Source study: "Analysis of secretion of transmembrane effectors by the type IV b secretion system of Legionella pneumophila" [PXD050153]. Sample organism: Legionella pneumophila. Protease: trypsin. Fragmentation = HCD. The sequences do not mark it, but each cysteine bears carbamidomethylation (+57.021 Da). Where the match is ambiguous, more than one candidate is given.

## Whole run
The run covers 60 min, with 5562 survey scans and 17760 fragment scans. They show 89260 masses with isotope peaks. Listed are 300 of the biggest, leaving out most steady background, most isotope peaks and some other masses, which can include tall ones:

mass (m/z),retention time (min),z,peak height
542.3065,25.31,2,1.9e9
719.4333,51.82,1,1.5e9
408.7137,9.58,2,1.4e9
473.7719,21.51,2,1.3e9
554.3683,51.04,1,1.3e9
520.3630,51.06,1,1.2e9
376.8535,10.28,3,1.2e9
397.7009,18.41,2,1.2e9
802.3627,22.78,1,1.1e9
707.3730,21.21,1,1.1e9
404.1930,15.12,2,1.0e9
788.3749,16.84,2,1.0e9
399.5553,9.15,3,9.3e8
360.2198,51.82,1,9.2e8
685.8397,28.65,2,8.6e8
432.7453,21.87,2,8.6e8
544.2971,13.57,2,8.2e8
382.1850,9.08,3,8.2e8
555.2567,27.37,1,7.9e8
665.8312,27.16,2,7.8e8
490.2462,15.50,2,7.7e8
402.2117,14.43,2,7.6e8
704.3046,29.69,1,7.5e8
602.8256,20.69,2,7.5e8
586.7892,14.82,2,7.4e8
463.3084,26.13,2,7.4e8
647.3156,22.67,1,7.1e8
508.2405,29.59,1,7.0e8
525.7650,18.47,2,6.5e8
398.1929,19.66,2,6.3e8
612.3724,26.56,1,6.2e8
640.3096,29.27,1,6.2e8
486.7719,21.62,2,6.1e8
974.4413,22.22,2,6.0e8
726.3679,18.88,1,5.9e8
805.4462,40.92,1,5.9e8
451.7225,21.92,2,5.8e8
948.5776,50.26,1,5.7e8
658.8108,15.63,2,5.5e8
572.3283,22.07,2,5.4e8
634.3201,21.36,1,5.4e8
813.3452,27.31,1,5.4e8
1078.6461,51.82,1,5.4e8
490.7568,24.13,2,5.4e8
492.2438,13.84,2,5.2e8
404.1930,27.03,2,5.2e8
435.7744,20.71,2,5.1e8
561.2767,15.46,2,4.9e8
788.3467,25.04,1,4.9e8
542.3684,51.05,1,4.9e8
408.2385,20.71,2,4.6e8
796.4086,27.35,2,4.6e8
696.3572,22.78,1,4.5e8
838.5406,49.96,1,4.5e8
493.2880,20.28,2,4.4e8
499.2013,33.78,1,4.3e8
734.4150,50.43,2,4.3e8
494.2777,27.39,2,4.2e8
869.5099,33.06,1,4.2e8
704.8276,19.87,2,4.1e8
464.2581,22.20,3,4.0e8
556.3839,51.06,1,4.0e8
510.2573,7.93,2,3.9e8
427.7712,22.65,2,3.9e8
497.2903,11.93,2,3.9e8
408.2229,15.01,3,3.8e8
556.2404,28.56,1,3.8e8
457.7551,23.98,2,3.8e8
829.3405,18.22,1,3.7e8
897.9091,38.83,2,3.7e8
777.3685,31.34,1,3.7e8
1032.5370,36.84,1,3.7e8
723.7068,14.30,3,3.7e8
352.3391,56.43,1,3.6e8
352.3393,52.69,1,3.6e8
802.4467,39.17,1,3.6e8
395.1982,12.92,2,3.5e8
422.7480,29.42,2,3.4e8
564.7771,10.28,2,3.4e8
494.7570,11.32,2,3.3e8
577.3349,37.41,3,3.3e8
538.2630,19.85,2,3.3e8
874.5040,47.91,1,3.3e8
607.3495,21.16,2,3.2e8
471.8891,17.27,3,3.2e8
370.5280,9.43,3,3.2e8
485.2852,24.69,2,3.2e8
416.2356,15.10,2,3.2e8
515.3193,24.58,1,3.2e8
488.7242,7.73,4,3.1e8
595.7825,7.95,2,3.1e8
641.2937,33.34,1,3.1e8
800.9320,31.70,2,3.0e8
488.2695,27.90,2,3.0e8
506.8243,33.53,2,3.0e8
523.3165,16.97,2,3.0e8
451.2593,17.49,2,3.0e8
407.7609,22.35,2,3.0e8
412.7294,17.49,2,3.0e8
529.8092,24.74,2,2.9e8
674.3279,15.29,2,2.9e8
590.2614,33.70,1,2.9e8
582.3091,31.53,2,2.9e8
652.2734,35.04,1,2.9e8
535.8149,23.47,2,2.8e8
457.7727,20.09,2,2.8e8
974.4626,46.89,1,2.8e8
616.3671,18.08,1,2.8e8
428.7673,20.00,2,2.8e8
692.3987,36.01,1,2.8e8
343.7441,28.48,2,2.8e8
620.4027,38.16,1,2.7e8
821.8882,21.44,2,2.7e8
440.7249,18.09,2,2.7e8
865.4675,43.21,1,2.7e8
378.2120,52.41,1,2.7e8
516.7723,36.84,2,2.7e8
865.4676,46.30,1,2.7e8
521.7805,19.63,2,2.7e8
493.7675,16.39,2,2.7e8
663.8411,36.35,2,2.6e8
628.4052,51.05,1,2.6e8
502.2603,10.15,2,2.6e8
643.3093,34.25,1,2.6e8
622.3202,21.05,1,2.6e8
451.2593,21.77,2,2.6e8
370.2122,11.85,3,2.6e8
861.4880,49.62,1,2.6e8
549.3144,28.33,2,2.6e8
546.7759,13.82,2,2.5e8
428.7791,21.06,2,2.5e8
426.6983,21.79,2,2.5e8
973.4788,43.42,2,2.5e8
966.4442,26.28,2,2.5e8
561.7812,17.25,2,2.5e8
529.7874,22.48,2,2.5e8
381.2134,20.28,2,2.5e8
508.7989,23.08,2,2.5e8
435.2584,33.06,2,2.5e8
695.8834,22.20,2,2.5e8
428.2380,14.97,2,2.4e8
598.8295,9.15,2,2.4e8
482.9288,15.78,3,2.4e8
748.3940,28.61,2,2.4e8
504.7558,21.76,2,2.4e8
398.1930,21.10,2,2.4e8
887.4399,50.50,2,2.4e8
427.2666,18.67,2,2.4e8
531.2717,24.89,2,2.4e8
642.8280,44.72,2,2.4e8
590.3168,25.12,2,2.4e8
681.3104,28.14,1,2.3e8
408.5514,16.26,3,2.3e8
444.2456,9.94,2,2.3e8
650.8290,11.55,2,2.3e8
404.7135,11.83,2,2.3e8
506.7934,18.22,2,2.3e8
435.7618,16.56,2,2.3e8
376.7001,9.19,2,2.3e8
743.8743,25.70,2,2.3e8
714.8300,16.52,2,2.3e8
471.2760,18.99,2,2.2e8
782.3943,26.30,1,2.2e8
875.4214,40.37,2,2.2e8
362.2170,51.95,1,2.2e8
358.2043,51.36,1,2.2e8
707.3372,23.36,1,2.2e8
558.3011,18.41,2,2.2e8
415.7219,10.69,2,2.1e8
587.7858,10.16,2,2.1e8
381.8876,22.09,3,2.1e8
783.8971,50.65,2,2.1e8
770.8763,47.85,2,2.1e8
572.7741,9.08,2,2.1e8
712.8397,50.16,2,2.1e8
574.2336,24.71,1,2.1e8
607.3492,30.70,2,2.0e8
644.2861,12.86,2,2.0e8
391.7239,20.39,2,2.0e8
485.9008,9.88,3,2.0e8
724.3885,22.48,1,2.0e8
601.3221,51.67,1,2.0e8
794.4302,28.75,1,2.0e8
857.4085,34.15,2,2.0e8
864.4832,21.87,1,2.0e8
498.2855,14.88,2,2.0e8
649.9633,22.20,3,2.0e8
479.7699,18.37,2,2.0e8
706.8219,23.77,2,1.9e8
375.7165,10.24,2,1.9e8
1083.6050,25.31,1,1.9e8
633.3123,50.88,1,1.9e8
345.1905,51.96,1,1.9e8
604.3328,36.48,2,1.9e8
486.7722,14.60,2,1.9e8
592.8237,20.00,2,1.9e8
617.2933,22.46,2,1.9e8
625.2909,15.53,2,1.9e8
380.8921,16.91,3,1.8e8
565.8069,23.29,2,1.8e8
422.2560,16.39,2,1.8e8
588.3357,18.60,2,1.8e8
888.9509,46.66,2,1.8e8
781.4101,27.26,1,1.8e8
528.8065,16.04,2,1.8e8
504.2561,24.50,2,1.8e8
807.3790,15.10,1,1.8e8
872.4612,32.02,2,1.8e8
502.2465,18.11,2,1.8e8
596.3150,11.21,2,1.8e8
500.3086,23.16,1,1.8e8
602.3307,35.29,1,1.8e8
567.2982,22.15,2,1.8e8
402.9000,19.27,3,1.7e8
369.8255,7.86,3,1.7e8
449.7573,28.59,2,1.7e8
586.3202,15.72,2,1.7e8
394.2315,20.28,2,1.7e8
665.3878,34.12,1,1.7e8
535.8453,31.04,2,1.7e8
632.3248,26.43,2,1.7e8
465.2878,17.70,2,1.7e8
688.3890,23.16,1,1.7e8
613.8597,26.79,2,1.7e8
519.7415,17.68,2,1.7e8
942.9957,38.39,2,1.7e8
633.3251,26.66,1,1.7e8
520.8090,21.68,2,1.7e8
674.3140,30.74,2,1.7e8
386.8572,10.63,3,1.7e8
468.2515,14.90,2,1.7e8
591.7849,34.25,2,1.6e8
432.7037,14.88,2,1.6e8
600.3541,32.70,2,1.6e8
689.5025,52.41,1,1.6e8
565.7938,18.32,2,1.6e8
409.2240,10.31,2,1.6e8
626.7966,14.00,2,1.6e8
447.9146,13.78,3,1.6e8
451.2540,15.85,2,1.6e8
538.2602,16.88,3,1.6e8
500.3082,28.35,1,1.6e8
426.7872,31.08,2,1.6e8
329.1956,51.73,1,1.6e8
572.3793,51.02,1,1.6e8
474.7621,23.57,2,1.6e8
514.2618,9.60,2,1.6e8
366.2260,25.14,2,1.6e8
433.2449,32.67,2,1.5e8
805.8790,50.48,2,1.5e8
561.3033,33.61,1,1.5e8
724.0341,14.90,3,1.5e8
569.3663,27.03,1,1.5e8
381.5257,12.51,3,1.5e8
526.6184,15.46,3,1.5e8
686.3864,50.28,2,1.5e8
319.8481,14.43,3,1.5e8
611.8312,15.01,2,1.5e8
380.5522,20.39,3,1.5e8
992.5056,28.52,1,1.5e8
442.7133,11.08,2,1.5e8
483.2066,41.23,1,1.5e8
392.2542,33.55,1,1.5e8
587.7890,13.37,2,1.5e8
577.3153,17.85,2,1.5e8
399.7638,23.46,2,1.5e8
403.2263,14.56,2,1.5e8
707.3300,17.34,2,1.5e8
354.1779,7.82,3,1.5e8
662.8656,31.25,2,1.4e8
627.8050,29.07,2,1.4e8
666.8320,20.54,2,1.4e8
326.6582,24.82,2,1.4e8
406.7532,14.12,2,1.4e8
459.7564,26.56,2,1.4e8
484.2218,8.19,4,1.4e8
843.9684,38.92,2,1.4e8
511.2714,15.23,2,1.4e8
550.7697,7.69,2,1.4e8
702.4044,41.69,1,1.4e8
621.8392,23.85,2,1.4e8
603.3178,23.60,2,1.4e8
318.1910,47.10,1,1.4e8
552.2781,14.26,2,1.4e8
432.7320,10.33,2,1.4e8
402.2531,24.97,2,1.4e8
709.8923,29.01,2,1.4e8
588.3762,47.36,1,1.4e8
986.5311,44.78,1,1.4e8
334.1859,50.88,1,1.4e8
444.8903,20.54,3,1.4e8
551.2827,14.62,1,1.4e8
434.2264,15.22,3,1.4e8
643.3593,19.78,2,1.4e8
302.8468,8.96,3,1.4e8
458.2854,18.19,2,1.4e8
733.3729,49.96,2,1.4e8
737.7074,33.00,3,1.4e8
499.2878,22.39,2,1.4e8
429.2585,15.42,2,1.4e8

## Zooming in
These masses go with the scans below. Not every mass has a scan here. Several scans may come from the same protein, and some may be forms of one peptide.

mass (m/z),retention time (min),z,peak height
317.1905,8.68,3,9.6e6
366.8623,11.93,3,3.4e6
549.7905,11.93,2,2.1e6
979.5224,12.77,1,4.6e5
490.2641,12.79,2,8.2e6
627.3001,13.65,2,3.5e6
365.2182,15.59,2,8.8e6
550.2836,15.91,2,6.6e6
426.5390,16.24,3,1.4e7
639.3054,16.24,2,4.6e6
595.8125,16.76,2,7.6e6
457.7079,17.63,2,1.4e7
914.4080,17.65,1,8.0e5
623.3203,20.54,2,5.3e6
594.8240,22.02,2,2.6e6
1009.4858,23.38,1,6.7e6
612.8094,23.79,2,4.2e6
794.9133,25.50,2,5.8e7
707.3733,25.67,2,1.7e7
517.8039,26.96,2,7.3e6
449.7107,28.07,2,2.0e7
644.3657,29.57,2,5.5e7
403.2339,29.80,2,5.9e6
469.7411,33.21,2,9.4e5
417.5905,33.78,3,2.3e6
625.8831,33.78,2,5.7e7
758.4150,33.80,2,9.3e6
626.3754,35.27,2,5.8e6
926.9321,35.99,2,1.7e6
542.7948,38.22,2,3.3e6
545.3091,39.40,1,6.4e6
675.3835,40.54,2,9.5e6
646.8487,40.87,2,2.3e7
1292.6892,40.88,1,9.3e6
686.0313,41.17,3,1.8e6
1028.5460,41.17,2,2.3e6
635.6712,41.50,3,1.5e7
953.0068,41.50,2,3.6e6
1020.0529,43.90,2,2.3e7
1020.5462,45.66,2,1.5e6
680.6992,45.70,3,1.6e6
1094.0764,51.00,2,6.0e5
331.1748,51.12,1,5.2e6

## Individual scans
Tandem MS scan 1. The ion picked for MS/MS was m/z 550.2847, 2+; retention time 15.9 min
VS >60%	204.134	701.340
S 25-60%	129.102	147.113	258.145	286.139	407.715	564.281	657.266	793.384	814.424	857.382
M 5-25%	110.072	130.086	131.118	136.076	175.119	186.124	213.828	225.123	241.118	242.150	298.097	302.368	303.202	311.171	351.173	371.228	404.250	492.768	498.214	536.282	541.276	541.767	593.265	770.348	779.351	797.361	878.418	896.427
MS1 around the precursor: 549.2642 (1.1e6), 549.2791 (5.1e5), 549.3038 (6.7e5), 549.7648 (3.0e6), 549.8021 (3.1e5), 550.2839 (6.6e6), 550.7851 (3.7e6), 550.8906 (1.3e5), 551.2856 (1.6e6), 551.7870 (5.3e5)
Explained peaks: {"147.113": "y1", "204.134": "y2", "303.202": "y3", "404.250": "y4", "564.281": "y5", "701.340": "y6", "351.173": "y6^2", "814.424": "y7", "407.715": "y7^2", "492.768": "y9^2", "286.139": "b3", "536.282": "b5", "797.361": "b7", "896.427": "b8", "129.102": "y1-18", "130.086": "y1-17", "186.124": "y2-18", "779.351": "b7-18", "878.418": "b8-18", "258.145": "a3", "541.276": "precursor-18^2", "541.767": "precursor-17^2", "298.097": "HC internal", "498.214": "HCTV internal", "110.072": "Imm-H"}
Sequences that fit:
1) N[+0.9840]GIIHCTVGK 99%
Source protein: Large ribosomal subunit protein uL1 (rplA, Q5ZYQ3)

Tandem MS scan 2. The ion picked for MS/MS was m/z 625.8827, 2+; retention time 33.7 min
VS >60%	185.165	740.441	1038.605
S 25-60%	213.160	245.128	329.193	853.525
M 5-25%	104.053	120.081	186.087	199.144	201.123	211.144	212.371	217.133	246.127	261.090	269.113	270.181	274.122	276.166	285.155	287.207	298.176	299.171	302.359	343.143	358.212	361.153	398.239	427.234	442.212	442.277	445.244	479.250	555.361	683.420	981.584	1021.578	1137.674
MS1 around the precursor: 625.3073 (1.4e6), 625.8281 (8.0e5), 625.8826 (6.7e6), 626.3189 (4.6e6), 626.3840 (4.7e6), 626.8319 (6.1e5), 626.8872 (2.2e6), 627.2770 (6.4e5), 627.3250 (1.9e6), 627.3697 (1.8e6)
Explained peaks: {"329.193": "y3", "442.277": "y4", "555.361": "y5", "683.420": "y6", "740.441": "y7", "853.525": "y8", "981.584": "y9", "1038.605": "y10", "1137.674": "y11", "213.160": "b2", "270.181": "b3", "398.239": "b4", "1021.578": "y10-17", "185.165": "a2", "186.087": "GQ internal", "285.155": "VGQ internal", "299.171": "GQL internal"}
Sequences that fit:
1) IVGQLGQILGPR 99%
Source protein: Large ribosomal subunit protein uL1 (rplA, Q5ZYQ3)

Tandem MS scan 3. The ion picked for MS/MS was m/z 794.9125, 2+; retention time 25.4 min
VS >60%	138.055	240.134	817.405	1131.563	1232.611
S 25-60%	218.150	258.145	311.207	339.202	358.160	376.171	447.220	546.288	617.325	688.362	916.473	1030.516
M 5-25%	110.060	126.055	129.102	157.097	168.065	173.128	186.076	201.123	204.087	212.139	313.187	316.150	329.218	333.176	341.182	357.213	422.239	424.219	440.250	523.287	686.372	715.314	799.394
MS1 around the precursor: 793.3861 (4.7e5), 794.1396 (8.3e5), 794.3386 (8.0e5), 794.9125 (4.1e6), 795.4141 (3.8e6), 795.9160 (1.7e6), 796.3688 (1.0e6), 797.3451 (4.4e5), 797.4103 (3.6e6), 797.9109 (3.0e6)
Explained peaks: {"218.150": "y2", "333.176": "y3", "447.220": "y4", "546.288": "y5", "617.325": "y6", "688.362": "y7", "817.405": "y8", "916.473": "y9", "1030.516": "y10", "1131.563": "y11", "1232.611": "y12", "157.097": "b2", "258.145": "b3", "357.213": "b4", "201.123": "y2-17", "316.150": "y3-17", "799.394": "y8-18", "240.134": "b3-18", "339.202": "b4-18", "440.250": "b5-18", "129.102": "a2", "329.218": "a4"}
Sequences that fit:
1) VGTVTTNVEAAVNDAK 99%
Source protein: Large ribosomal subunit protein uL1 (rplA, Q5ZYQ3)

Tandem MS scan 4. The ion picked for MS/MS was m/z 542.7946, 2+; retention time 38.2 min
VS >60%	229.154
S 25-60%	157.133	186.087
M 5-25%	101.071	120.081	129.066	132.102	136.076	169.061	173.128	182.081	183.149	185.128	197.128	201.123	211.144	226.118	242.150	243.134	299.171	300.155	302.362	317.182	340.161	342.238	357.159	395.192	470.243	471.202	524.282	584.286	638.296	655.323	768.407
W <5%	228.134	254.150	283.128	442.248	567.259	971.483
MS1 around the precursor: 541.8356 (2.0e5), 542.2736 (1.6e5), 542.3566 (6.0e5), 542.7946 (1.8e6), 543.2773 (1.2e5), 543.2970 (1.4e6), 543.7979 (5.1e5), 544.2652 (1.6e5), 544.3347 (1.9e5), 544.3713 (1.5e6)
Explained peaks: {"132.102": "y1", "317.182": "y3", "185.128": "b2", "299.171": "b3", "524.282": "b5", "655.323": "b6", "768.407": "b7", "242.150": "y2-18", "243.134": "y2-17", "300.155": "y3-17", "638.296": "b6-17", "157.133": "a2", "340.161": "NPQ internal", "357.159": "PQM internal", "470.243": "PQMI internal", "471.202": "NPQM internal", "101.071": "Imm-Q"}
Sequences that fit:
1) AINPQMIGQL 99%
Source protein: Outer membrane beta-barrel protein (JBK99_11505, A0A2S8CER9)

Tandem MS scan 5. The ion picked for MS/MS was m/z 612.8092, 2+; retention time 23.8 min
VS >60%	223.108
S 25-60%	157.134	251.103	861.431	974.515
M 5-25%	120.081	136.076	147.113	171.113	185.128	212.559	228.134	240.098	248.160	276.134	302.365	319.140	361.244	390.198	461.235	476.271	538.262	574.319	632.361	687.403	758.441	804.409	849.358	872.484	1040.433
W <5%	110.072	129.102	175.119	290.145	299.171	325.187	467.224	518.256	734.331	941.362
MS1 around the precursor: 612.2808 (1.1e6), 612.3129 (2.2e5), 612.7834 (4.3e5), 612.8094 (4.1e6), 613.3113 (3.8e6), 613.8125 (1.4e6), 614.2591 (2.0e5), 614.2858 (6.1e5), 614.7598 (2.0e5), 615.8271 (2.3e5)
Explained peaks: {"147.113": "y1", "248.160": "y2", "361.244": "y3", "476.271": "y4", "632.361": "y6", "804.409": "y8", "861.431": "y9", "974.515": "y10", "251.103": "b2", "129.102": "y1-18", "223.108": "a2", "171.113": "LG internal", "228.134": "LGG internal", "136.076": "Imm-Y"}
Sequences that fit:
1) SYLGGDGVN[+0.9840]ITK 99%
Source protein: Outer membrane beta-barrel protein (JBK99_11505, A0A2S8CER9)

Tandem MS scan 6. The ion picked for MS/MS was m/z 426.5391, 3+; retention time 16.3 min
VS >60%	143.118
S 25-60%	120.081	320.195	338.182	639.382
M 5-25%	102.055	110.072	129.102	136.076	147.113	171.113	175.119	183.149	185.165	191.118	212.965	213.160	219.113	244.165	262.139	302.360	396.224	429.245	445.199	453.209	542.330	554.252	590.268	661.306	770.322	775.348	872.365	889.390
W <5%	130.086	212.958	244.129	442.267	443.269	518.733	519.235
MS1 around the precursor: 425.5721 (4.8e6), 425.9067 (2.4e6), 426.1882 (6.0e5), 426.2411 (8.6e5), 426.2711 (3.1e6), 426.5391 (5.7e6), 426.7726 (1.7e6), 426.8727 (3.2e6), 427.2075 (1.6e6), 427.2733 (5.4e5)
Explained peaks: {"175.119": "y1", "338.182": "y2", "453.209": "y3", "590.268": "y4", "661.306": "y5", "775.348": "y6", "889.390": "y7", "445.199": "y7^2", "518.733": "y8^2", "554.252": "y9^2", "171.113": "b2", "872.365": "y7-17", "143.118": "a2", "191.118": "AF-28 internal", "219.113": "AF internal", "110.072": "Imm-H", "120.081": "Imm-F", "136.076": "Imm-Y", "519.235": "y8^2 13C"}
Sequences that fit:
1) GIAFNNAHDYR 99%
Source protein: Outer membrane beta-barrel protein (JBK99_11505, A0A2S8CER9)

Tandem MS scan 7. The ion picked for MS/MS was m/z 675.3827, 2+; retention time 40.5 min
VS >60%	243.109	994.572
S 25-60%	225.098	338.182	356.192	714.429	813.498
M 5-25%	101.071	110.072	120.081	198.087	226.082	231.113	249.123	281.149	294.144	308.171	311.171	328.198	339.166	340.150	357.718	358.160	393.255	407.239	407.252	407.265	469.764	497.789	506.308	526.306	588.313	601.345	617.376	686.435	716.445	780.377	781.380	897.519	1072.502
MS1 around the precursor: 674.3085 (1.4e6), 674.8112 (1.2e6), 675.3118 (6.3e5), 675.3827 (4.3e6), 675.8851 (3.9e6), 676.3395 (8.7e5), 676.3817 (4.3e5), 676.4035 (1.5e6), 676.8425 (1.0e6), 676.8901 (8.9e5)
Explained peaks: {"281.149": "y2", "588.313": "y5", "897.519": "y8", "994.572": "y9", "497.789": "y9^2", "243.109": "b2", "356.192": "b3", "225.098": "b2-18", "226.082": "b2-17", "338.182": "b3-18", "339.166": "b3-17", "469.764": "b9-18^2", "526.306": "b10-18^2", "101.071": "a1", "328.198": "a3", "308.171": "GHL internal", "407.239": "LVGH internal", "407.265": "PPLV internal", "601.345": "PPLVGH internal", "617.376": "PLVGHL internal", "110.072": "Imm-H"}
Sequences that fit:
1) QNIPPLVGHLVY 90%
Source protein: DUF1440 domain-containing protein (JBK99_14215, A0AAN5Q5X8)

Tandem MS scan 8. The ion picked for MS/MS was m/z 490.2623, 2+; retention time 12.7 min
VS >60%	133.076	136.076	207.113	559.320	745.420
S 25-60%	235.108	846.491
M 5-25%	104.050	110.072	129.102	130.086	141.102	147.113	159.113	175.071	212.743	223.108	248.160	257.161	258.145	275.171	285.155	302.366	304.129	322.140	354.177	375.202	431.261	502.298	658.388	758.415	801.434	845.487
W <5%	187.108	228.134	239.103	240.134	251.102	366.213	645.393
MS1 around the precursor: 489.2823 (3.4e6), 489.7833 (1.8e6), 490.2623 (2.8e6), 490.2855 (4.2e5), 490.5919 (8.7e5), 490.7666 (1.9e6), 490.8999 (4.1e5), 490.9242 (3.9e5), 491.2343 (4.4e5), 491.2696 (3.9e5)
Explained peaks: {"147.113": "y1", "275.171": "y2", "431.261": "y4", "502.298": "y5", "559.320": "y6", "658.388": "y7", "745.420": "y8", "235.108": "b2", "322.140": "b3", "129.102": "y1-18", "130.086": "y1-17", "257.161": "y2-18", "258.145": "y2-17", "304.129": "b3-18", "207.113": "a2", "159.113": "SV-28 internal", "187.108": "SV internal", "223.108": "YS-28 internal", "228.134": "VQ internal", "251.102": "YS internal", "285.155": "GVQ internal", "136.076": "Imm-Y"}
Sequences that fit:
1) AYSVGAGVQK 99%
Source protein: Outer membrane beta-barrel protein (JBK99_11505, A0A2S8CER9)

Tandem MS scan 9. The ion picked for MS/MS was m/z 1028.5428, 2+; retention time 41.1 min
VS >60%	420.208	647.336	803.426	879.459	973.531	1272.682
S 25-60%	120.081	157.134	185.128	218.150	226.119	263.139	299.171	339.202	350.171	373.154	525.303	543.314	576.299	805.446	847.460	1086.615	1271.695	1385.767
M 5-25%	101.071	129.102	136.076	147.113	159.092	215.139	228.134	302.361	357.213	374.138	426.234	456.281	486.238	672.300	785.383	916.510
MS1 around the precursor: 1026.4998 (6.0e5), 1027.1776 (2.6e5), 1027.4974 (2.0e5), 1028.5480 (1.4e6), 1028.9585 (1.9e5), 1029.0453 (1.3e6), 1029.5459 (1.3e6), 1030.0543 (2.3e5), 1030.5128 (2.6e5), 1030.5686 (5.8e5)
Explained peaks: {"147.113": "y1", "218.150": "y2", "420.208": "y4", "576.299": "y6", "647.336": "y7", "803.426": "y9", "916.510": "y10", "973.531": "y11", "1086.615": "y12", "1271.695": "y14", "879.459": "y18^2", "185.128": "b2", "299.171": "b3", "672.300": "b6", "785.383": "b7", "129.102": "y1-18", "847.460": "y18-64^2", "157.134": "a2", "228.134": "IN internal", "374.138": "PQ[+0.9840]M[+15.9949] internal", "101.071": "Imm-Q"}
Sequences that fit:
1) AINPQ[+0.9840]M[+15.9949]IGQLGLGVAGVSDAK 90%
2) AINPQM[+15.9949]IGQ[+0.9840]LGLGVAGVSDAK 5%
Source protein: Outer membrane beta-barrel protein (JBK99_11505, A0A2S8CER9)

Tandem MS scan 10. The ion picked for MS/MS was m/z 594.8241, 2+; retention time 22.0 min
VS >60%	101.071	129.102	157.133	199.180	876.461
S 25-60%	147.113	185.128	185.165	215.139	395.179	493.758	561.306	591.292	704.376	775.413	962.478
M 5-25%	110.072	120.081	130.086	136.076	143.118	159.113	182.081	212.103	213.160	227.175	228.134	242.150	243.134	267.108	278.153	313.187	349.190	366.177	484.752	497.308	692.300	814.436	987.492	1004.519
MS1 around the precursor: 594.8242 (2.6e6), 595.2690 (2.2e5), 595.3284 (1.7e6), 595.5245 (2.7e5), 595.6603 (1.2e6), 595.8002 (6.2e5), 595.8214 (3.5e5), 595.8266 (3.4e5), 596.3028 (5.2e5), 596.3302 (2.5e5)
Explained peaks: {"147.113": "y1", "278.153": "y2", "349.190": "y3", "591.292": "y5", "704.376": "y6", "775.413": "y7", "876.461": "y8", "1004.519": "y9", "185.128": "b2", "313.187": "b3", "129.102": "y1-18", "130.086": "y1-17", "987.492": "y9-17", "493.758": "y9-18^2", "157.133": "a2", "228.134": "IN internal", "242.150": "LQ internal", "101.071": "Imm-Q"}
Sequences that fit:
1) ALQTAINQAMK 99%
Source protein: Ubiquinone biosynthesis accessory factor UbiJ (ubiJ, A0AAN5PFX0)

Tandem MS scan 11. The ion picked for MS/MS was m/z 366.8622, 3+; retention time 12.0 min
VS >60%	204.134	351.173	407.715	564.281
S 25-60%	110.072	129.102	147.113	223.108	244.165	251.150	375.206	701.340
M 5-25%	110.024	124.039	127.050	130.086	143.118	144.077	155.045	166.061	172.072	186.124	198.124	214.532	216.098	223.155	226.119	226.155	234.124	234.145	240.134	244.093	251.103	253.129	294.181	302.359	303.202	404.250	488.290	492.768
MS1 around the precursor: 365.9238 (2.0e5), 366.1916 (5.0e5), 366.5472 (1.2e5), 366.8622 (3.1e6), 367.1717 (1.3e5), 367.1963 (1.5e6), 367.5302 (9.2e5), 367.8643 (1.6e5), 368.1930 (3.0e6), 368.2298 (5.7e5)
Relative to scan 1, the neutral mass is about 0.99 Da lighter. The peaks in common include scan 1's y2, y3, y4, y5, y6, y6^2, y7^2 and y9^2.
Explained peaks: {"147.113": "y1", "204.134": "y2", "303.202": "y3", "404.250": "y4", "564.281": "y5", "701.340": "y6", "351.173": "y6^2", "407.715": "y7^2", "492.768": "y9^2", "172.072": "b2", "129.102": "y1-18", "130.086": "y1-17", "186.124": "y2-18", "155.045": "b2-17", "144.077": "a2", "223.155": "IH-28 internal", "251.150": "IH internal", "110.072": "Imm-H"}
Sequences that fit:
1) NGIIHCTVGK 99%
Source protein: Large ribosomal subunit protein uL1 (rplA, Q5ZYQ3)

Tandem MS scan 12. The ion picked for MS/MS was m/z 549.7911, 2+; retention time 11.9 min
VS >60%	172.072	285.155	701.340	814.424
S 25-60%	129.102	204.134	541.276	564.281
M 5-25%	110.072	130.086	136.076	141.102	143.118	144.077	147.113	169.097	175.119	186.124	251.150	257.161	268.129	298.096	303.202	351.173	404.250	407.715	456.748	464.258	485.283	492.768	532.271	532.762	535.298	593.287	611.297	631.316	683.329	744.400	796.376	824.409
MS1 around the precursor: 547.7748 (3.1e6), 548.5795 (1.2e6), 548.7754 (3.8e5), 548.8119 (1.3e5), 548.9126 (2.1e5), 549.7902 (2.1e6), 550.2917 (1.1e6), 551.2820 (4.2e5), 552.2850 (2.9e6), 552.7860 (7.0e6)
Same neutral mass as scan 11, in a different charge state and at about the same time. The peaks in common include scan 11's y2, y3, y4, y5, y6, y6^2, y7^2 and y9^2.
Explained peaks: {"147.113": "y1", "204.134": "y2", "303.202": "y3", "404.250": "y4", "564.281": "y5", "701.340": "y6", "351.173": "y6^2", "814.424": "y7", "407.715": "y7^2", "464.258": "y8^2", "492.768": "y9^2", "172.072": "b2", "285.155": "b3", "535.298": "b5", "796.376": "b7", "129.102": "y1-18", "130.086": "y1-17", "186.124": "y2-18", "683.329": "y6-18", "268.129": "b3-17", "144.077": "a2", "257.161": "a3", "541.276": "precursor-17^2", "251.150": "IH internal", "298.096": "HC internal", "110.072": "Imm-H"}
Sequences that fit:
1) NGIIHCTVGK 99%
Source protein: Large ribosomal subunit protein uL1 (rplA, Q5ZYQ3)

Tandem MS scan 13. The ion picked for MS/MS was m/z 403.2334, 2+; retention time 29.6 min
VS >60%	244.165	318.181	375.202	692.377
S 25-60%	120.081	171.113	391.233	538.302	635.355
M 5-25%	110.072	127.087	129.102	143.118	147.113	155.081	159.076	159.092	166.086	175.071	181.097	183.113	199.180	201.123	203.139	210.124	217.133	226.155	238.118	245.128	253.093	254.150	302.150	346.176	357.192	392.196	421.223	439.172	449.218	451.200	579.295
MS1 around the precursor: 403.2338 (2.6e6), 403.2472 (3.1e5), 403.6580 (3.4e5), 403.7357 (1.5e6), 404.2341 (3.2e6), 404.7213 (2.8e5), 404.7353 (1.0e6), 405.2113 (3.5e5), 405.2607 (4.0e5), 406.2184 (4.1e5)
Explained peaks: {"147.113": "y1", "244.165": "y2", "391.233": "y3", "538.302": "y4", "635.355": "y5", "318.181": "y5^2", "692.377": "y6", "171.113": "b2", "129.102": "y1-18", "226.155": "y2-18", "143.118": "a2", "127.087": "GP-28 internal", "155.081": "GP internal", "217.133": "PF-28 internal", "245.128": "PF internal", "302.150": "GPF internal", "392.196": "PFF internal", "449.218": "GPFF internal", "120.081": "Imm-F"}
Sequences that fit:
1) IGPFFPK 99%
Source protein: Nitric oxide reductase (JBK99_06245, A0AAN5Q3D0)

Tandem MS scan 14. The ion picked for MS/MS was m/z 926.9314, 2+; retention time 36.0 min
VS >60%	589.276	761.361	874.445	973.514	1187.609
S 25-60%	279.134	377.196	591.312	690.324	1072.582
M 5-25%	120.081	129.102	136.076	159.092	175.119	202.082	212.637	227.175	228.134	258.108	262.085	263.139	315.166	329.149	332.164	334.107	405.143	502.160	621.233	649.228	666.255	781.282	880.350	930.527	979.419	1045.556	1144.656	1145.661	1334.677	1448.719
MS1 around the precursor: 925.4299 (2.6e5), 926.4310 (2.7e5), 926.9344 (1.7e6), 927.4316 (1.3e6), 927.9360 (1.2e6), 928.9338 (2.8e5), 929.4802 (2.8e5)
Explained peaks: {"175.119": "y1", "377.196": "y3", "589.276": "y5", "690.324": "y6", "761.361": "y7", "874.445": "y8", "973.514": "y9", "1072.582": "y10", "1187.609": "y11", "1334.677": "y12", "1448.719": "y13", "258.108": "b3", "405.143": "b4", "666.255": "b6", "781.282": "b7", "880.350": "b8", "979.419": "b9", "502.160": "b5-17", "649.228": "b6-17", "262.085": "M[+15.9949]N internal", "334.107": "GEM[+15.9949] internal", "120.081": "Imm-F"}
Sequences that fit:
1) AGEM[+15.9949]NFDVVIATPDAMR 99%
Source protein: Large ribosomal subunit protein uL1 (rplA, Q5ZYQ3)

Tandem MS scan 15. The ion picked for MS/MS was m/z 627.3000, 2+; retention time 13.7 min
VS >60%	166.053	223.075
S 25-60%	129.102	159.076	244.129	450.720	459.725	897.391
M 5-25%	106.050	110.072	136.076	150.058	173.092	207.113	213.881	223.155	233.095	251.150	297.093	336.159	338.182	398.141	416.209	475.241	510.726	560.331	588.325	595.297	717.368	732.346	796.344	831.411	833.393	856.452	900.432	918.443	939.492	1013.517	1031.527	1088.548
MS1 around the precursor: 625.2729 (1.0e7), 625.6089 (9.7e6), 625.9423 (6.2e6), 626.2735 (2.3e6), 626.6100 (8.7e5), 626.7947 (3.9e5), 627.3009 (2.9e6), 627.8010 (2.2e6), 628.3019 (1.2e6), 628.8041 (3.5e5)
Explained peaks: {"796.344": "y7", "897.391": "y8", "173.092": "b2", "244.129": "b3", "475.241": "y4-17", "732.346": "y7-64", "833.393": "y8-64", "1088.548": "y11-64"}
Sequences that fit:
1) TAAITGSCVAM[+15.9949]R 60%
Source protein: Ribonuclease PH (rph, Q9X528), if the peptide is right

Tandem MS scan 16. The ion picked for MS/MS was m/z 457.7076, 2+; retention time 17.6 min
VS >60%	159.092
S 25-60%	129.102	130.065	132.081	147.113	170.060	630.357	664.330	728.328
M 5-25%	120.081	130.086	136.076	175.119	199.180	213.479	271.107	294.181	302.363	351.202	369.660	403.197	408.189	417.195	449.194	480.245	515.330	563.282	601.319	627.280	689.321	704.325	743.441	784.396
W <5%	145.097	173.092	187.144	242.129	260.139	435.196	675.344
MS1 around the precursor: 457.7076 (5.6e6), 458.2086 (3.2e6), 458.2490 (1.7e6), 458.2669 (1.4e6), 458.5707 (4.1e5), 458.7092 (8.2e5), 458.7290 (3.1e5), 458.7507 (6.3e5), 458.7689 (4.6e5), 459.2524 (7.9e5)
Explained peaks: {"147.113": "y1", "294.181": "y2", "351.202": "y3", "480.245": "y4", "627.280": "y5", "728.328": "y6", "129.102": "y1-18", "130.086": "y1-17", "563.282": "y5-64", "664.330": "y6-64", "260.139": "a2", "449.194": "precursor-17^2", "120.081": "Imm-F", "159.092": "Imm-W"}
Sequences that fit:
1) WTM[+15.9949]EGFK 99%
Source protein: DUF1440 domain-containing protein (JBK99_14215, A0AAN5Q5X8)

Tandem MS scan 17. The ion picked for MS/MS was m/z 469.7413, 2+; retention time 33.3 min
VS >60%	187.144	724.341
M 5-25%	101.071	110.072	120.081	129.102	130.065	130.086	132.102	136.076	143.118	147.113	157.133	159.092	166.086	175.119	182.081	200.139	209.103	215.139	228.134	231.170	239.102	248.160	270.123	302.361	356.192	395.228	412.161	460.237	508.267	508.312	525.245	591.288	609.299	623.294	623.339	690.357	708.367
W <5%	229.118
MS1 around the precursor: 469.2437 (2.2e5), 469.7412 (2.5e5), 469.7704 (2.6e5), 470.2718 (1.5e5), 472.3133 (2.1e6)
Explained peaks: {"175.119": "y1", "508.267": "y3", "623.294": "y4", "724.341": "y5", "215.139": "b2", "187.144": "a2", "120.081": "Imm-F", "159.092": "Imm-W"}
Sequences that fit:
1) TITDFWR 95%
Source protein: Nitric oxide reductase (JBK99_06245, A0AAN5Q3D0)

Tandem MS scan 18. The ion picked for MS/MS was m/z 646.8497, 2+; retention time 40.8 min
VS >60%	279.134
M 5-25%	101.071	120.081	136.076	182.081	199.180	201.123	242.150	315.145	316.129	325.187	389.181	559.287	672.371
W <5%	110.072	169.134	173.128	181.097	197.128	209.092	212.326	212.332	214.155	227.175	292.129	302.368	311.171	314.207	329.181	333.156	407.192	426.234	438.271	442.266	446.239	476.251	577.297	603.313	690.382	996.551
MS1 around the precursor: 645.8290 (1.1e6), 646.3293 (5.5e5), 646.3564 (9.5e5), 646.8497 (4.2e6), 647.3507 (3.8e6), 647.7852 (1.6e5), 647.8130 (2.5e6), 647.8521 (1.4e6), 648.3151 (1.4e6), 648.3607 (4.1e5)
Explained peaks: {"182.081": "y1", "279.134": "y2", "407.192": "y3", "603.313": "y5", "227.175": "b2", "442.266": "b5", "690.382": "b7", "389.181": "y3-18", "672.371": "b7-18", "996.551": "b10-18", "199.180": "a2", "169.134": "PV-28 internal", "197.128": "PV internal", "325.187": "PVQ internal", "329.181": "IGSA internal", "426.234": "TPVQ internal", "101.071": "Imm-Q", "120.081": "Imm-F", "136.076": "Imm-Y"}
Sequences that fit:
1) LIGSAFTPVQPY 99%
Source protein: Outer membrane beta-barrel protein (JBK99_11505, A0A2S8CER9)

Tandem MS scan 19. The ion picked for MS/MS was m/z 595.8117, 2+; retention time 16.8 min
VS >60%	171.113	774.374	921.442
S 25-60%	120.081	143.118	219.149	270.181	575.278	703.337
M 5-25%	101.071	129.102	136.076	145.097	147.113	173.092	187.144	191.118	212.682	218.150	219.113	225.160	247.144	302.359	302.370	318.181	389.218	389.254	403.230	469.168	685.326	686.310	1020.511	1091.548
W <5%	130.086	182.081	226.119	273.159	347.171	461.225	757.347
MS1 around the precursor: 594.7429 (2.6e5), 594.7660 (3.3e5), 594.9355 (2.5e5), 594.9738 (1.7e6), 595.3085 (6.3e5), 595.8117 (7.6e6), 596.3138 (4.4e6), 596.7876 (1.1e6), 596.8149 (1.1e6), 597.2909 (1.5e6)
Explained peaks: {"147.113": "y1", "218.150": "y2", "403.230": "y4", "575.278": "y6", "703.337": "y7", "774.374": "y8", "921.442": "y9", "461.225": "y9^2", "1020.511": "y10", "1091.548": "y11", "171.113": "b2", "270.181": "b3", "129.102": "y1-18", "130.086": "y1-17", "685.326": "y7-18", "686.310": "y7-17", "757.347": "y8-17", "143.118": "a2", "191.118": "FA-28 internal", "219.113": "FA internal", "219.149": "VF-28 internal", "247.144": "VF internal", "318.181": "AVF internal", "347.171": "FAQ internal", "389.218": "AVFA internal", "101.071": "Imm-Q", "120.081": "Imm-F"}
Sequences that fit:
1) VAVFAQGDNAAK 99%
Source protein: Large ribosomal subunit protein uL1 (rplA, Q5ZYQ3)

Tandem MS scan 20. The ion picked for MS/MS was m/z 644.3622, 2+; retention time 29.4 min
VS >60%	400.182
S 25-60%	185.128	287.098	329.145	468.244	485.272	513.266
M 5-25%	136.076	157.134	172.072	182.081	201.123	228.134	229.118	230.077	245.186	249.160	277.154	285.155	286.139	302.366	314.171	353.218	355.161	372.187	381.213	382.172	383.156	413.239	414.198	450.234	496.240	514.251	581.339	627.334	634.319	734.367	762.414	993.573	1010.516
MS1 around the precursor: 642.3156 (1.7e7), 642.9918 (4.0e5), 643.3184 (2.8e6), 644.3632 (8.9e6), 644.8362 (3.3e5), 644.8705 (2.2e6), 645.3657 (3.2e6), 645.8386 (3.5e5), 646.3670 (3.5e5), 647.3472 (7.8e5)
Explained peaks: {"182.081": "y1", "634.319": "y5", "762.414": "y6", "185.128": "b2", "314.171": "b3", "413.239": "b4", "993.573": "b9", "277.154": "y2-18", "157.134": "a2", "136.076": "Imm-Y"}
Sequences that fit:
1) IAEVIKPNQLY 90%
Source protein: Large ribosomal subunit protein uL1 (rplA, Q5ZYQ3)

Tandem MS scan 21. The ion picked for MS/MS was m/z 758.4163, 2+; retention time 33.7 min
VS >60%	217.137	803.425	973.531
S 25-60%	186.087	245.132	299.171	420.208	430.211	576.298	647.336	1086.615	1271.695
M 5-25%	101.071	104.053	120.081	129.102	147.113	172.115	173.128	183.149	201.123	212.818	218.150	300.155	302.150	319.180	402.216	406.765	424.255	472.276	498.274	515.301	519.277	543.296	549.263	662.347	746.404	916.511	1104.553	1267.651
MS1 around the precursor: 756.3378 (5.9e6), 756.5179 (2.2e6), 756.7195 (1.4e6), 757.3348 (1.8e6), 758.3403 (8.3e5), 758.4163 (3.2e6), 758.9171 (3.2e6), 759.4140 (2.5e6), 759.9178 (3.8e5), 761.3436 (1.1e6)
Compared with scan 9, the neutral mass is about 540.25 Da lighter. The peaks in common include scan 9's y4, y6, y7, y9, y10, y11, y12 and y14. Shifted by that mass: that scan's b7 to 245.132 (b2 here).
Explained peaks: {"147.113": "y1", "218.150": "y2", "420.208": "y4", "519.277": "y5", "576.298": "y6", "647.336": "y7", "746.404": "y8", "803.425": "y9", "402.216": "y9^2", "916.511": "y10", "973.531": "y11", "1086.615": "y12", "1271.695": "y14", "245.132": "b2", "302.150": "b3", "430.211": "b4", "543.296": "b5", "129.102": "y1-18", "201.123": "y2-17", "217.137": "a2", "515.301": "a5", "186.087": "GQ internal", "299.171": "IGQ internal", "101.071": "Imm-Q", "104.053": "Imm-M"}
Sequences that fit:
1) MIGQLGLGVAGVSDAK 99%
Source protein: Outer membrane beta-barrel protein (JBK99_11505, A0A2S8CER9)

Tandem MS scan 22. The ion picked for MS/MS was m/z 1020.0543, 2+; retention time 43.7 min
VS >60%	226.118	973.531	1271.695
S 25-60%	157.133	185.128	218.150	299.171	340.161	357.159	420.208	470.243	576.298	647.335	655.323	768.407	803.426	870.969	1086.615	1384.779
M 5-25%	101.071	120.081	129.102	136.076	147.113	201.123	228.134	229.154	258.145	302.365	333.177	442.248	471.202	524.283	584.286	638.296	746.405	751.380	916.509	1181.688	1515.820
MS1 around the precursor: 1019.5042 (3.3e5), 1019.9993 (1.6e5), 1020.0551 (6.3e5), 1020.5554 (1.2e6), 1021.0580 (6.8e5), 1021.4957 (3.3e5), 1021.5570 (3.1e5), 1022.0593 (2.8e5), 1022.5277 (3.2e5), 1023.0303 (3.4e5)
Against scan 21, the neutral mass is about 523.28 Da heavier. Shared peaks include that scan's y6, y7, y8, y9, y10, y11, y12 and y14. Moved by the same mass: scan 21's b2 to 768.407 (b7 here).
Explained peaks: {"147.113": "y1", "218.150": "y2", "333.177": "y3", "420.208": "y4", "576.298": "y6", "647.335": "y7", "746.405": "y8", "803.426": "y9", "916.509": "y10", "973.531": "y11", "1086.615": "y12", "1271.695": "y14", "1384.779": "y15", "1515.820": "y16", "870.969": "y18^2", "185.128": "b2", "299.171": "b3", "524.283": "b5", "655.323": "b6", "768.407": "b7", "129.102": "y1-18", "201.123": "y2-17", "638.296": "b6-17", "751.380": "b7-17", "157.133": "a2", "226.118": "PQ internal", "228.134": "IN internal", "340.161": "NPQ internal", "357.159": "PQM internal", "470.243": "PQMI internal", "471.202": "NPQM internal", "101.071": "Imm-Q"}
Sequences that fit:
1) AINPQMIGQLGLGVAGVSDAK 99%
Source protein: Outer membrane beta-barrel protein (JBK99_11505, A0A2S8CER9)

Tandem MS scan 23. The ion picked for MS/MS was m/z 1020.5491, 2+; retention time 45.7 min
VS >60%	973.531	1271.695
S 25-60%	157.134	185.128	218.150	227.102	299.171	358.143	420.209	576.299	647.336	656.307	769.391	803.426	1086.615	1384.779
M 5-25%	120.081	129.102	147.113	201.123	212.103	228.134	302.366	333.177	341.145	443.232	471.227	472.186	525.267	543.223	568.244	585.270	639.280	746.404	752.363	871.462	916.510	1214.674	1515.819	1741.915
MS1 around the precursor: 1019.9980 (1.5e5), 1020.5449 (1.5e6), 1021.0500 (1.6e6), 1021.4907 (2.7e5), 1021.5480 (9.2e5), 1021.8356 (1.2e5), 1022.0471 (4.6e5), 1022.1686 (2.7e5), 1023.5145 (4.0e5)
Against scan 22, the neutral mass is about 0.99 Da heavier. The peaks in common include scan 22's y8, y9, y10, y11, y12, y14, y15 and y16. Moved by the same mass, divided by the ion's charge: that scan's b5 to 525.267, b6 to 656.307, b7 to 769.391, y18^2 to 871.462.
Explained peaks: {"147.113": "y1", "218.150": "y2", "333.177": "y3", "420.209": "y4", "576.299": "y6", "647.336": "y7", "746.404": "y8", "803.426": "y9", "916.510": "y10", "973.531": "y11", "1086.615": "y12", "1214.674": "y13", "1271.695": "y14", "1384.779": "y15", "1515.819": "y16", "1741.915": "y18", "871.462": "y18^2", "185.128": "b2", "299.171": "b3", "525.267": "b5", "656.307": "b6", "769.391": "b7", "129.102": "y1-18", "201.123": "y2-17", "639.280": "b6-17", "752.363": "b7-17", "157.134": "a2", "212.103": "NP internal", "227.102": "PQ[+0.9840] internal", "228.134": "IN internal", "341.145": "NPQ[+0.9840] internal", "358.143": "PQ[+0.9840]M internal", "471.227": "PQ[+0.9840]MI internal", "472.186": "NPQ[+0.9840]M internal"}
Sequences that fit:
1) AINPQ[+0.9840]MIGQLGLGVAGVSDAK 95%
Source protein: Outer membrane beta-barrel protein (JBK99_11505, A0A2S8CER9)

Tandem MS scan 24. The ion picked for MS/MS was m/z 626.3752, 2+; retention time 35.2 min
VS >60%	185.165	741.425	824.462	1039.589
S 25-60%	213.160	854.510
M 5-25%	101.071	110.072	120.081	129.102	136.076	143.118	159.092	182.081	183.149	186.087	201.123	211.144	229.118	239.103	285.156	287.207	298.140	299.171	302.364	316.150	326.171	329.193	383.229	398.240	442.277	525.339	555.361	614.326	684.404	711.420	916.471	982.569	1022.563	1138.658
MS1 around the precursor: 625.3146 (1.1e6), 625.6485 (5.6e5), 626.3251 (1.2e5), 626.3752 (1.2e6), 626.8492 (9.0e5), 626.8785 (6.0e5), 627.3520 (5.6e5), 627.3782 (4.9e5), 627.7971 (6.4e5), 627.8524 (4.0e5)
Relative to scan 2, the neutral mass is about 0.98 Da heavier. Shared peaks include that scan's b2, b4, y3, y4 and y5. Moved by the same mass: scan 2's y6 to 684.404, y7 to 741.425, y8 to 854.510, y9 to 982.569, y10 to 1039.589.
Explained peaks: {"329.193": "y3", "442.277": "y4", "555.361": "y5", "684.404": "y6", "741.425": "y7", "854.510": "y8", "982.569": "y9", "1039.589": "y10", "1138.658": "y11", "213.160": "b2", "398.240": "b4", "1022.563": "y10-17", "185.165": "a2", "186.087": "GQ internal", "285.156": "VGQ internal", "299.171": "GQL internal", "101.071": "Imm-Q"}
Sequences that fit:
1) IVGQLGQ[+0.9840]ILGPR 99%
Source protein: Large ribosomal subunit protein uL1 (rplA, Q5ZYQ3)

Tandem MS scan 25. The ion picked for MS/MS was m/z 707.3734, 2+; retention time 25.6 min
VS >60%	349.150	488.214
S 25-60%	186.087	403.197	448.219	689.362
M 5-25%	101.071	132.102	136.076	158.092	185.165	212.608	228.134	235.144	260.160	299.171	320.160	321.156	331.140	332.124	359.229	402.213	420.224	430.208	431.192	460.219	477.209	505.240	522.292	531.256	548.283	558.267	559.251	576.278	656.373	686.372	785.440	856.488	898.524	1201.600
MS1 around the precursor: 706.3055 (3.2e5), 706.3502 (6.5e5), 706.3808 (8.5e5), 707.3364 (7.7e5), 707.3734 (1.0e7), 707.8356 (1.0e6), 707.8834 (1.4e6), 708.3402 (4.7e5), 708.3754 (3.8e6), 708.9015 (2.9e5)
Explained peaks: {"656.373": "y6", "856.488": "y8", "1201.600": "y11", "558.267": "b5", "158.092": "y1-17", "185.165": "a2"}
Sequences that fit:
1) VICNASIVEGVPR 35%
Source protein: Ribonuclease PH (rph, Q9X528), if the peptide is right

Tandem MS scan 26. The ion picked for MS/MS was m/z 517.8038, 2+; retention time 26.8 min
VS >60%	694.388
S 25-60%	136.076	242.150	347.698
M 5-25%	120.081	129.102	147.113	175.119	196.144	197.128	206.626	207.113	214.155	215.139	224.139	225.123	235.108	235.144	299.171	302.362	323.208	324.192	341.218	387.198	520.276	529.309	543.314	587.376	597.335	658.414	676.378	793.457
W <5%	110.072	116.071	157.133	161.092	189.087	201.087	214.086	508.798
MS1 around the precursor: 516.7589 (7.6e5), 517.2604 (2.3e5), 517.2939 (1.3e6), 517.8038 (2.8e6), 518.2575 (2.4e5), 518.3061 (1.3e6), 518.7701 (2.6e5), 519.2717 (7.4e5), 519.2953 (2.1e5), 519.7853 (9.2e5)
Explained peaks: {"175.119": "y1", "387.198": "y3", "597.335": "y5", "299.171": "y5^2", "694.388": "y6", "347.698": "y6^2", "793.457": "y7", "242.150": "b2", "341.218": "b3", "676.378": "y6-18", "224.139": "b2-18", "225.123": "b2-17", "323.208": "b3-18", "324.192": "b3-17", "214.155": "a2", "508.798": "precursor-18^2", "197.128": "VP internal", "520.276": "PPLPD internal"}
Sequences that fit:
1) QLVPPLPDR 99%
Source protein: Nitric oxide reductase (JBK99_06245, A0AAN5Q3D0)

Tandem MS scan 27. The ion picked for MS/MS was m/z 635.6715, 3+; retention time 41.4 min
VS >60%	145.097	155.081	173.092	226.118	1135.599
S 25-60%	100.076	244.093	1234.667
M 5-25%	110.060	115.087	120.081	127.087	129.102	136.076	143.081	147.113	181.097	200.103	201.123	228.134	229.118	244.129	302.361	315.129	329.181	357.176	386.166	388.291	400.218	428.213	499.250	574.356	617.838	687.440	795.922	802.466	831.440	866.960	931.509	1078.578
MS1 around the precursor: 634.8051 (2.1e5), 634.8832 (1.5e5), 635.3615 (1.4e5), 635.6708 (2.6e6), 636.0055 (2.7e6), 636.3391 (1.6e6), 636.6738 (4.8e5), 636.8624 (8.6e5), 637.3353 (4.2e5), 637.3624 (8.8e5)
Explained peaks: {"147.113": "y1", "388.291": "y3", "574.356": "y5", "687.440": "y6", "802.466": "y7", "931.509": "y8", "1078.578": "y9", "1135.599": "y10", "1234.667": "y11", "617.838": "y11^2", "795.922": "y15^2", "831.440": "y16^2", "866.960": "y17^2", "173.092": "b2", "244.129": "b3", "129.102": "y1-18", "155.081": "b2-18", "226.118": "b3-18", "145.097": "a2", "115.087": "AA-28 internal", "143.081": "AA internal", "200.103": "AAG internal", "201.123": "DI-28 internal", "229.118": "DI internal", "244.093": "GAD internal", "315.129": "AGAD internal", "357.176": "GADI internal", "120.081": "Imm-F"}
Sequences that fit:
1) ATAAGADIVGFEDLADKIK 99%
Source protein: Large ribosomal subunit protein uL1 (rplA, Q5ZYQ3)

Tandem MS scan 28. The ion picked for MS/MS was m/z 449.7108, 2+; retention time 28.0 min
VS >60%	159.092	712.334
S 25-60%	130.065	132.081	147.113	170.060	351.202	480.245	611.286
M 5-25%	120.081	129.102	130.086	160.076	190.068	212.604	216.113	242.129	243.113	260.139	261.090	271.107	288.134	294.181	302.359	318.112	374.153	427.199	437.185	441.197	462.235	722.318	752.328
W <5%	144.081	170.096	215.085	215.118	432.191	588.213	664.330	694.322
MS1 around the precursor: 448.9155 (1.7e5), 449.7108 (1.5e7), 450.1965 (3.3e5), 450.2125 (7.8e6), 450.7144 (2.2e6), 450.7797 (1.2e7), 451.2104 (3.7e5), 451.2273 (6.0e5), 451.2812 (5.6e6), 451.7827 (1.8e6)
Relative to scan 16, the neutral mass is about 15.99 Da lighter. Shared peaks include scan 16's y1, y2, y3 and y4. Moved by the same mass: that scan's y5 to 611.286, y6 to 712.334.
Explained peaks: {"147.113": "y1", "294.181": "y2", "351.202": "y3", "480.245": "y4", "611.286": "y5", "712.334": "y6", "288.134": "b2", "129.102": "y1-18", "130.086": "y1-17", "462.235": "y4-18", "694.322": "y6-18", "260.139": "a2", "441.197": "precursor-17^2", "261.090": "ME internal", "318.112": "MEG internal", "120.081": "Imm-F", "159.092": "Imm-W"}
Sequences that fit:
1) WTMEGFK 99%
Source protein: DUF1440 domain-containing protein (JBK99_14215, A0AAN5Q5X8)

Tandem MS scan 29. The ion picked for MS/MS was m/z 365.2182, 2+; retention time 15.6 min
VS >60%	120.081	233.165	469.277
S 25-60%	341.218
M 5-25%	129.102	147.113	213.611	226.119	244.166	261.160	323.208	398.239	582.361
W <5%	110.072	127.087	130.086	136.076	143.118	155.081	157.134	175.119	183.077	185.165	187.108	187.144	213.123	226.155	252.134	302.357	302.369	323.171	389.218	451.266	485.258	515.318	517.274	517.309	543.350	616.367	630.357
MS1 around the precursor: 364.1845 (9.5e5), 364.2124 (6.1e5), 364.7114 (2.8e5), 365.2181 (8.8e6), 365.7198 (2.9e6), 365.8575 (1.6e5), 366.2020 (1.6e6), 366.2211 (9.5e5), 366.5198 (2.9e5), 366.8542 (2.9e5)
Explained peaks: {"147.113": "y1", "244.166": "y2", "341.218": "y3", "398.239": "y4", "469.277": "y5", "582.361": "y6", "261.160": "b2", "389.218": "b4", "129.102": "y1-18", "130.086": "y1-17", "226.155": "y2-18", "323.208": "y3-18", "233.165": "a2", "127.087": "GP-28 internal", "155.081": "GP internal", "226.119": "AGP internal", "252.134": "GPP internal", "323.171": "AGPP internal", "120.081": "Imm-F"}
Sequences that fit:
1) FIAGPPK 99%
Source protein: Nitric oxide reductase (JBK99_06245, A0AAN5Q3D0)

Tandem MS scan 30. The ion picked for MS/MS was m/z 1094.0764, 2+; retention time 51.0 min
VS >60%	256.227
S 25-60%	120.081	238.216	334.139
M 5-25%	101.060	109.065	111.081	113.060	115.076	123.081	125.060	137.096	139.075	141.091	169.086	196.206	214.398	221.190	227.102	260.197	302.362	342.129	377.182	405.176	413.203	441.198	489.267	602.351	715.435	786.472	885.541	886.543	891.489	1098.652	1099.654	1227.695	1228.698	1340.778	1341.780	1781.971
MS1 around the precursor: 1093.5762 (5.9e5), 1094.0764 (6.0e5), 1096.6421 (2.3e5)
Explained peaks: {"260.197": "y2", "489.267": "y4", "602.351": "y5", "715.435": "y6", "786.472": "y7", "885.541": "y8", "1098.652": "y10", "1227.695": "y11", "1340.778": "y12", "334.139": "b3", "405.176": "b4", "377.182": "a4", "342.129": "PED internal", "441.198": "PEDV internal", "120.081": "Imm-F", "886.543": "y8 13C", "1099.654": "y10 13C", "1228.698": "y11 13C", "1341.780": "y12 13C"}
Sequences that fit:
1) ADFAPEDVLENVVALINDLK at M+2 98%
Source protein: Large ribosomal subunit protein uL1 (rplA, Q5ZYQ3)

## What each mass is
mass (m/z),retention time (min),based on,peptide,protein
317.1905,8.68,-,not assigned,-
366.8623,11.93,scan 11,NGIIHCTVGK,rplA
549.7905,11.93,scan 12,NGIIHCTVGK,rplA
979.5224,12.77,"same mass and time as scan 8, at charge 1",AYSVGAGVQK,Outer membrane beta-barrel protein (A0A2S8CER9)
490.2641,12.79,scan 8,AYSVGAGVQK,Outer membrane beta-barrel protein (A0A2S8CER9)
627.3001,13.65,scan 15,TAAITGSCVAM[+15.9949]R (uncertain),"rph, if the peptide is right"
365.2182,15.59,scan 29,FIAGPPK,Nitric oxide reductase (A0AAN5Q3D0)
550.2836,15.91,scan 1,N[+0.9840]GIIHCTVGK,rplA
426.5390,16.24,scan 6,GIAFNNAHDYR,Outer membrane beta-barrel protein (A0A2S8CER9)
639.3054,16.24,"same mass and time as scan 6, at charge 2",GIAFNNAHDYR,Outer membrane beta-barrel protein (A0A2S8CER9)
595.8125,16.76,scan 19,VAVFAQGDNAAK,rplA
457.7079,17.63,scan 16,WTM[+15.9949]EGFK,DUF1440 domain-containing protein (A0AAN5Q5X8)
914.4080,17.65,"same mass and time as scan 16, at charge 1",WTM[+15.9949]EGFK,DUF1440 domain-containing protein (A0AAN5Q5X8)
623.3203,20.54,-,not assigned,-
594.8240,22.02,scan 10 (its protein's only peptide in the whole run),ALQTAINQAMK,ubiJ (rests on one peptide)
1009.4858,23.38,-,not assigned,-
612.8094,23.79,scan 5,SYLGGDGVN[+0.9840]ITK,Outer membrane beta-barrel protein (A0A2S8CER9)
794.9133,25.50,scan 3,VGTVTTNVEAAVNDAK,rplA
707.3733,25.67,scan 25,VICNASIVEGVPR (only a guess),"rph, if the peptide is right"
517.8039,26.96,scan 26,QLVPPLPDR,Nitric oxide reductase (A0AAN5Q3D0)
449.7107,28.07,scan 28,WTMEGFK,DUF1440 domain-containing protein (A0AAN5Q5X8)
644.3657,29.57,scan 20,IAEVIKPNQLY,rplA
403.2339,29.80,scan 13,IGPFFPK,Nitric oxide reductase (A0AAN5Q3D0)
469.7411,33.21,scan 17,TITDFWR,Nitric oxide reductase (A0AAN5Q3D0)
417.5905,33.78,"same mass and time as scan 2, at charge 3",IVGQLGQILGPR,rplA
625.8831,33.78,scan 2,IVGQLGQILGPR,rplA
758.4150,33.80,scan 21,MIGQLGLGVAGVSDAK,Outer membrane beta-barrel protein (A0A2S8CER9)
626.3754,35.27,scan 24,IVGQLGQ[+0.9840]ILGPR,rplA
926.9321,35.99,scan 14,AGEM[+15.9949]NFDVVIATPDAMR,rplA
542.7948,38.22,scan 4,AINPQMIGQL,Outer membrane beta-barrel protein (A0A2S8CER9)
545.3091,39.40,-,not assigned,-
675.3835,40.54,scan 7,QNIPPLVGHLVY,DUF1440 domain-containing protein (A0AAN5Q5X8)
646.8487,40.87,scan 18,LIGSAFTPVQPY,Outer membrane beta-barrel protein (A0A2S8CER9)
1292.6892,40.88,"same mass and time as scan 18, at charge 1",LIGSAFTPVQPY,Outer membrane beta-barrel protein (A0A2S8CER9)
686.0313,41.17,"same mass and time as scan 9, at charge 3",AINPQ[+0.9840]M[+15.9949]IGQLGLGVAGVSDAK (site uncertain),Outer membrane beta-barrel protein (A0A2S8CER9)
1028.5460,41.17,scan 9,AINPQ[+0.9840]M[+15.9949]IGQLGLGVAGVSDAK (site uncertain),Outer membrane beta-barrel protein (A0A2S8CER9)
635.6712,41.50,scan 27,ATAAGADIVGFEDLADKIK,rplA
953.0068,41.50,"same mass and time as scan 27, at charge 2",ATAAGADIVGFEDLADKIK,rplA
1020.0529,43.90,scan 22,AINPQMIGQLGLGVAGVSDAK,Outer membrane beta-barrel protein (A0A2S8CER9)
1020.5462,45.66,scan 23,AINPQ[+0.9840]MIGQLGLGVAGVSDAK,Outer membrane beta-barrel protein (A0A2S8CER9)
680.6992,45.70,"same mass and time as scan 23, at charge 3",AINPQ[+0.9840]MIGQLGLGVAGVSDAK,Outer membrane beta-barrel protein (A0A2S8CER9)
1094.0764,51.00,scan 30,ADFAPEDVLENVVALINDLK at M+2,rplA
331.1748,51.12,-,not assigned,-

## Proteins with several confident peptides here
- Scans 1, 2, 3, 11, 12, 14, 19, 20, 24, 27 and 30: 8 peptides of Large ribosomal subunit protein uL1 (rplA, Q5ZYQ3). These scans cover residues 11-21, 75-134, 142-157 and 168-197 of its 231 residues.
- Scans 4, 5, 6, 8, 9, 18, 21, 22 and 23: 7 peptides of Outer membrane beta-barrel protein (JBK99_11505, A0A2S8CER9). These scans cover residues 98-118, 149-160, 166-176, 199-208 and 228-239 of its 260 residues.
- Scans 7, 16 and 28: 2 peptides of DUF1440 domain-containing protein (JBK99_14215, A0AAN5Q5X8). These scans cover residues 120-138 of its 154 residues.
- Scans 13, 17, 26 and 29: 4 peptides of Nitric oxide reductase (JBK99_06245, A0AAN5Q3D0). These scans cover residues 69-77, 511-517, 777-783 and 790-796 of its 802 residues.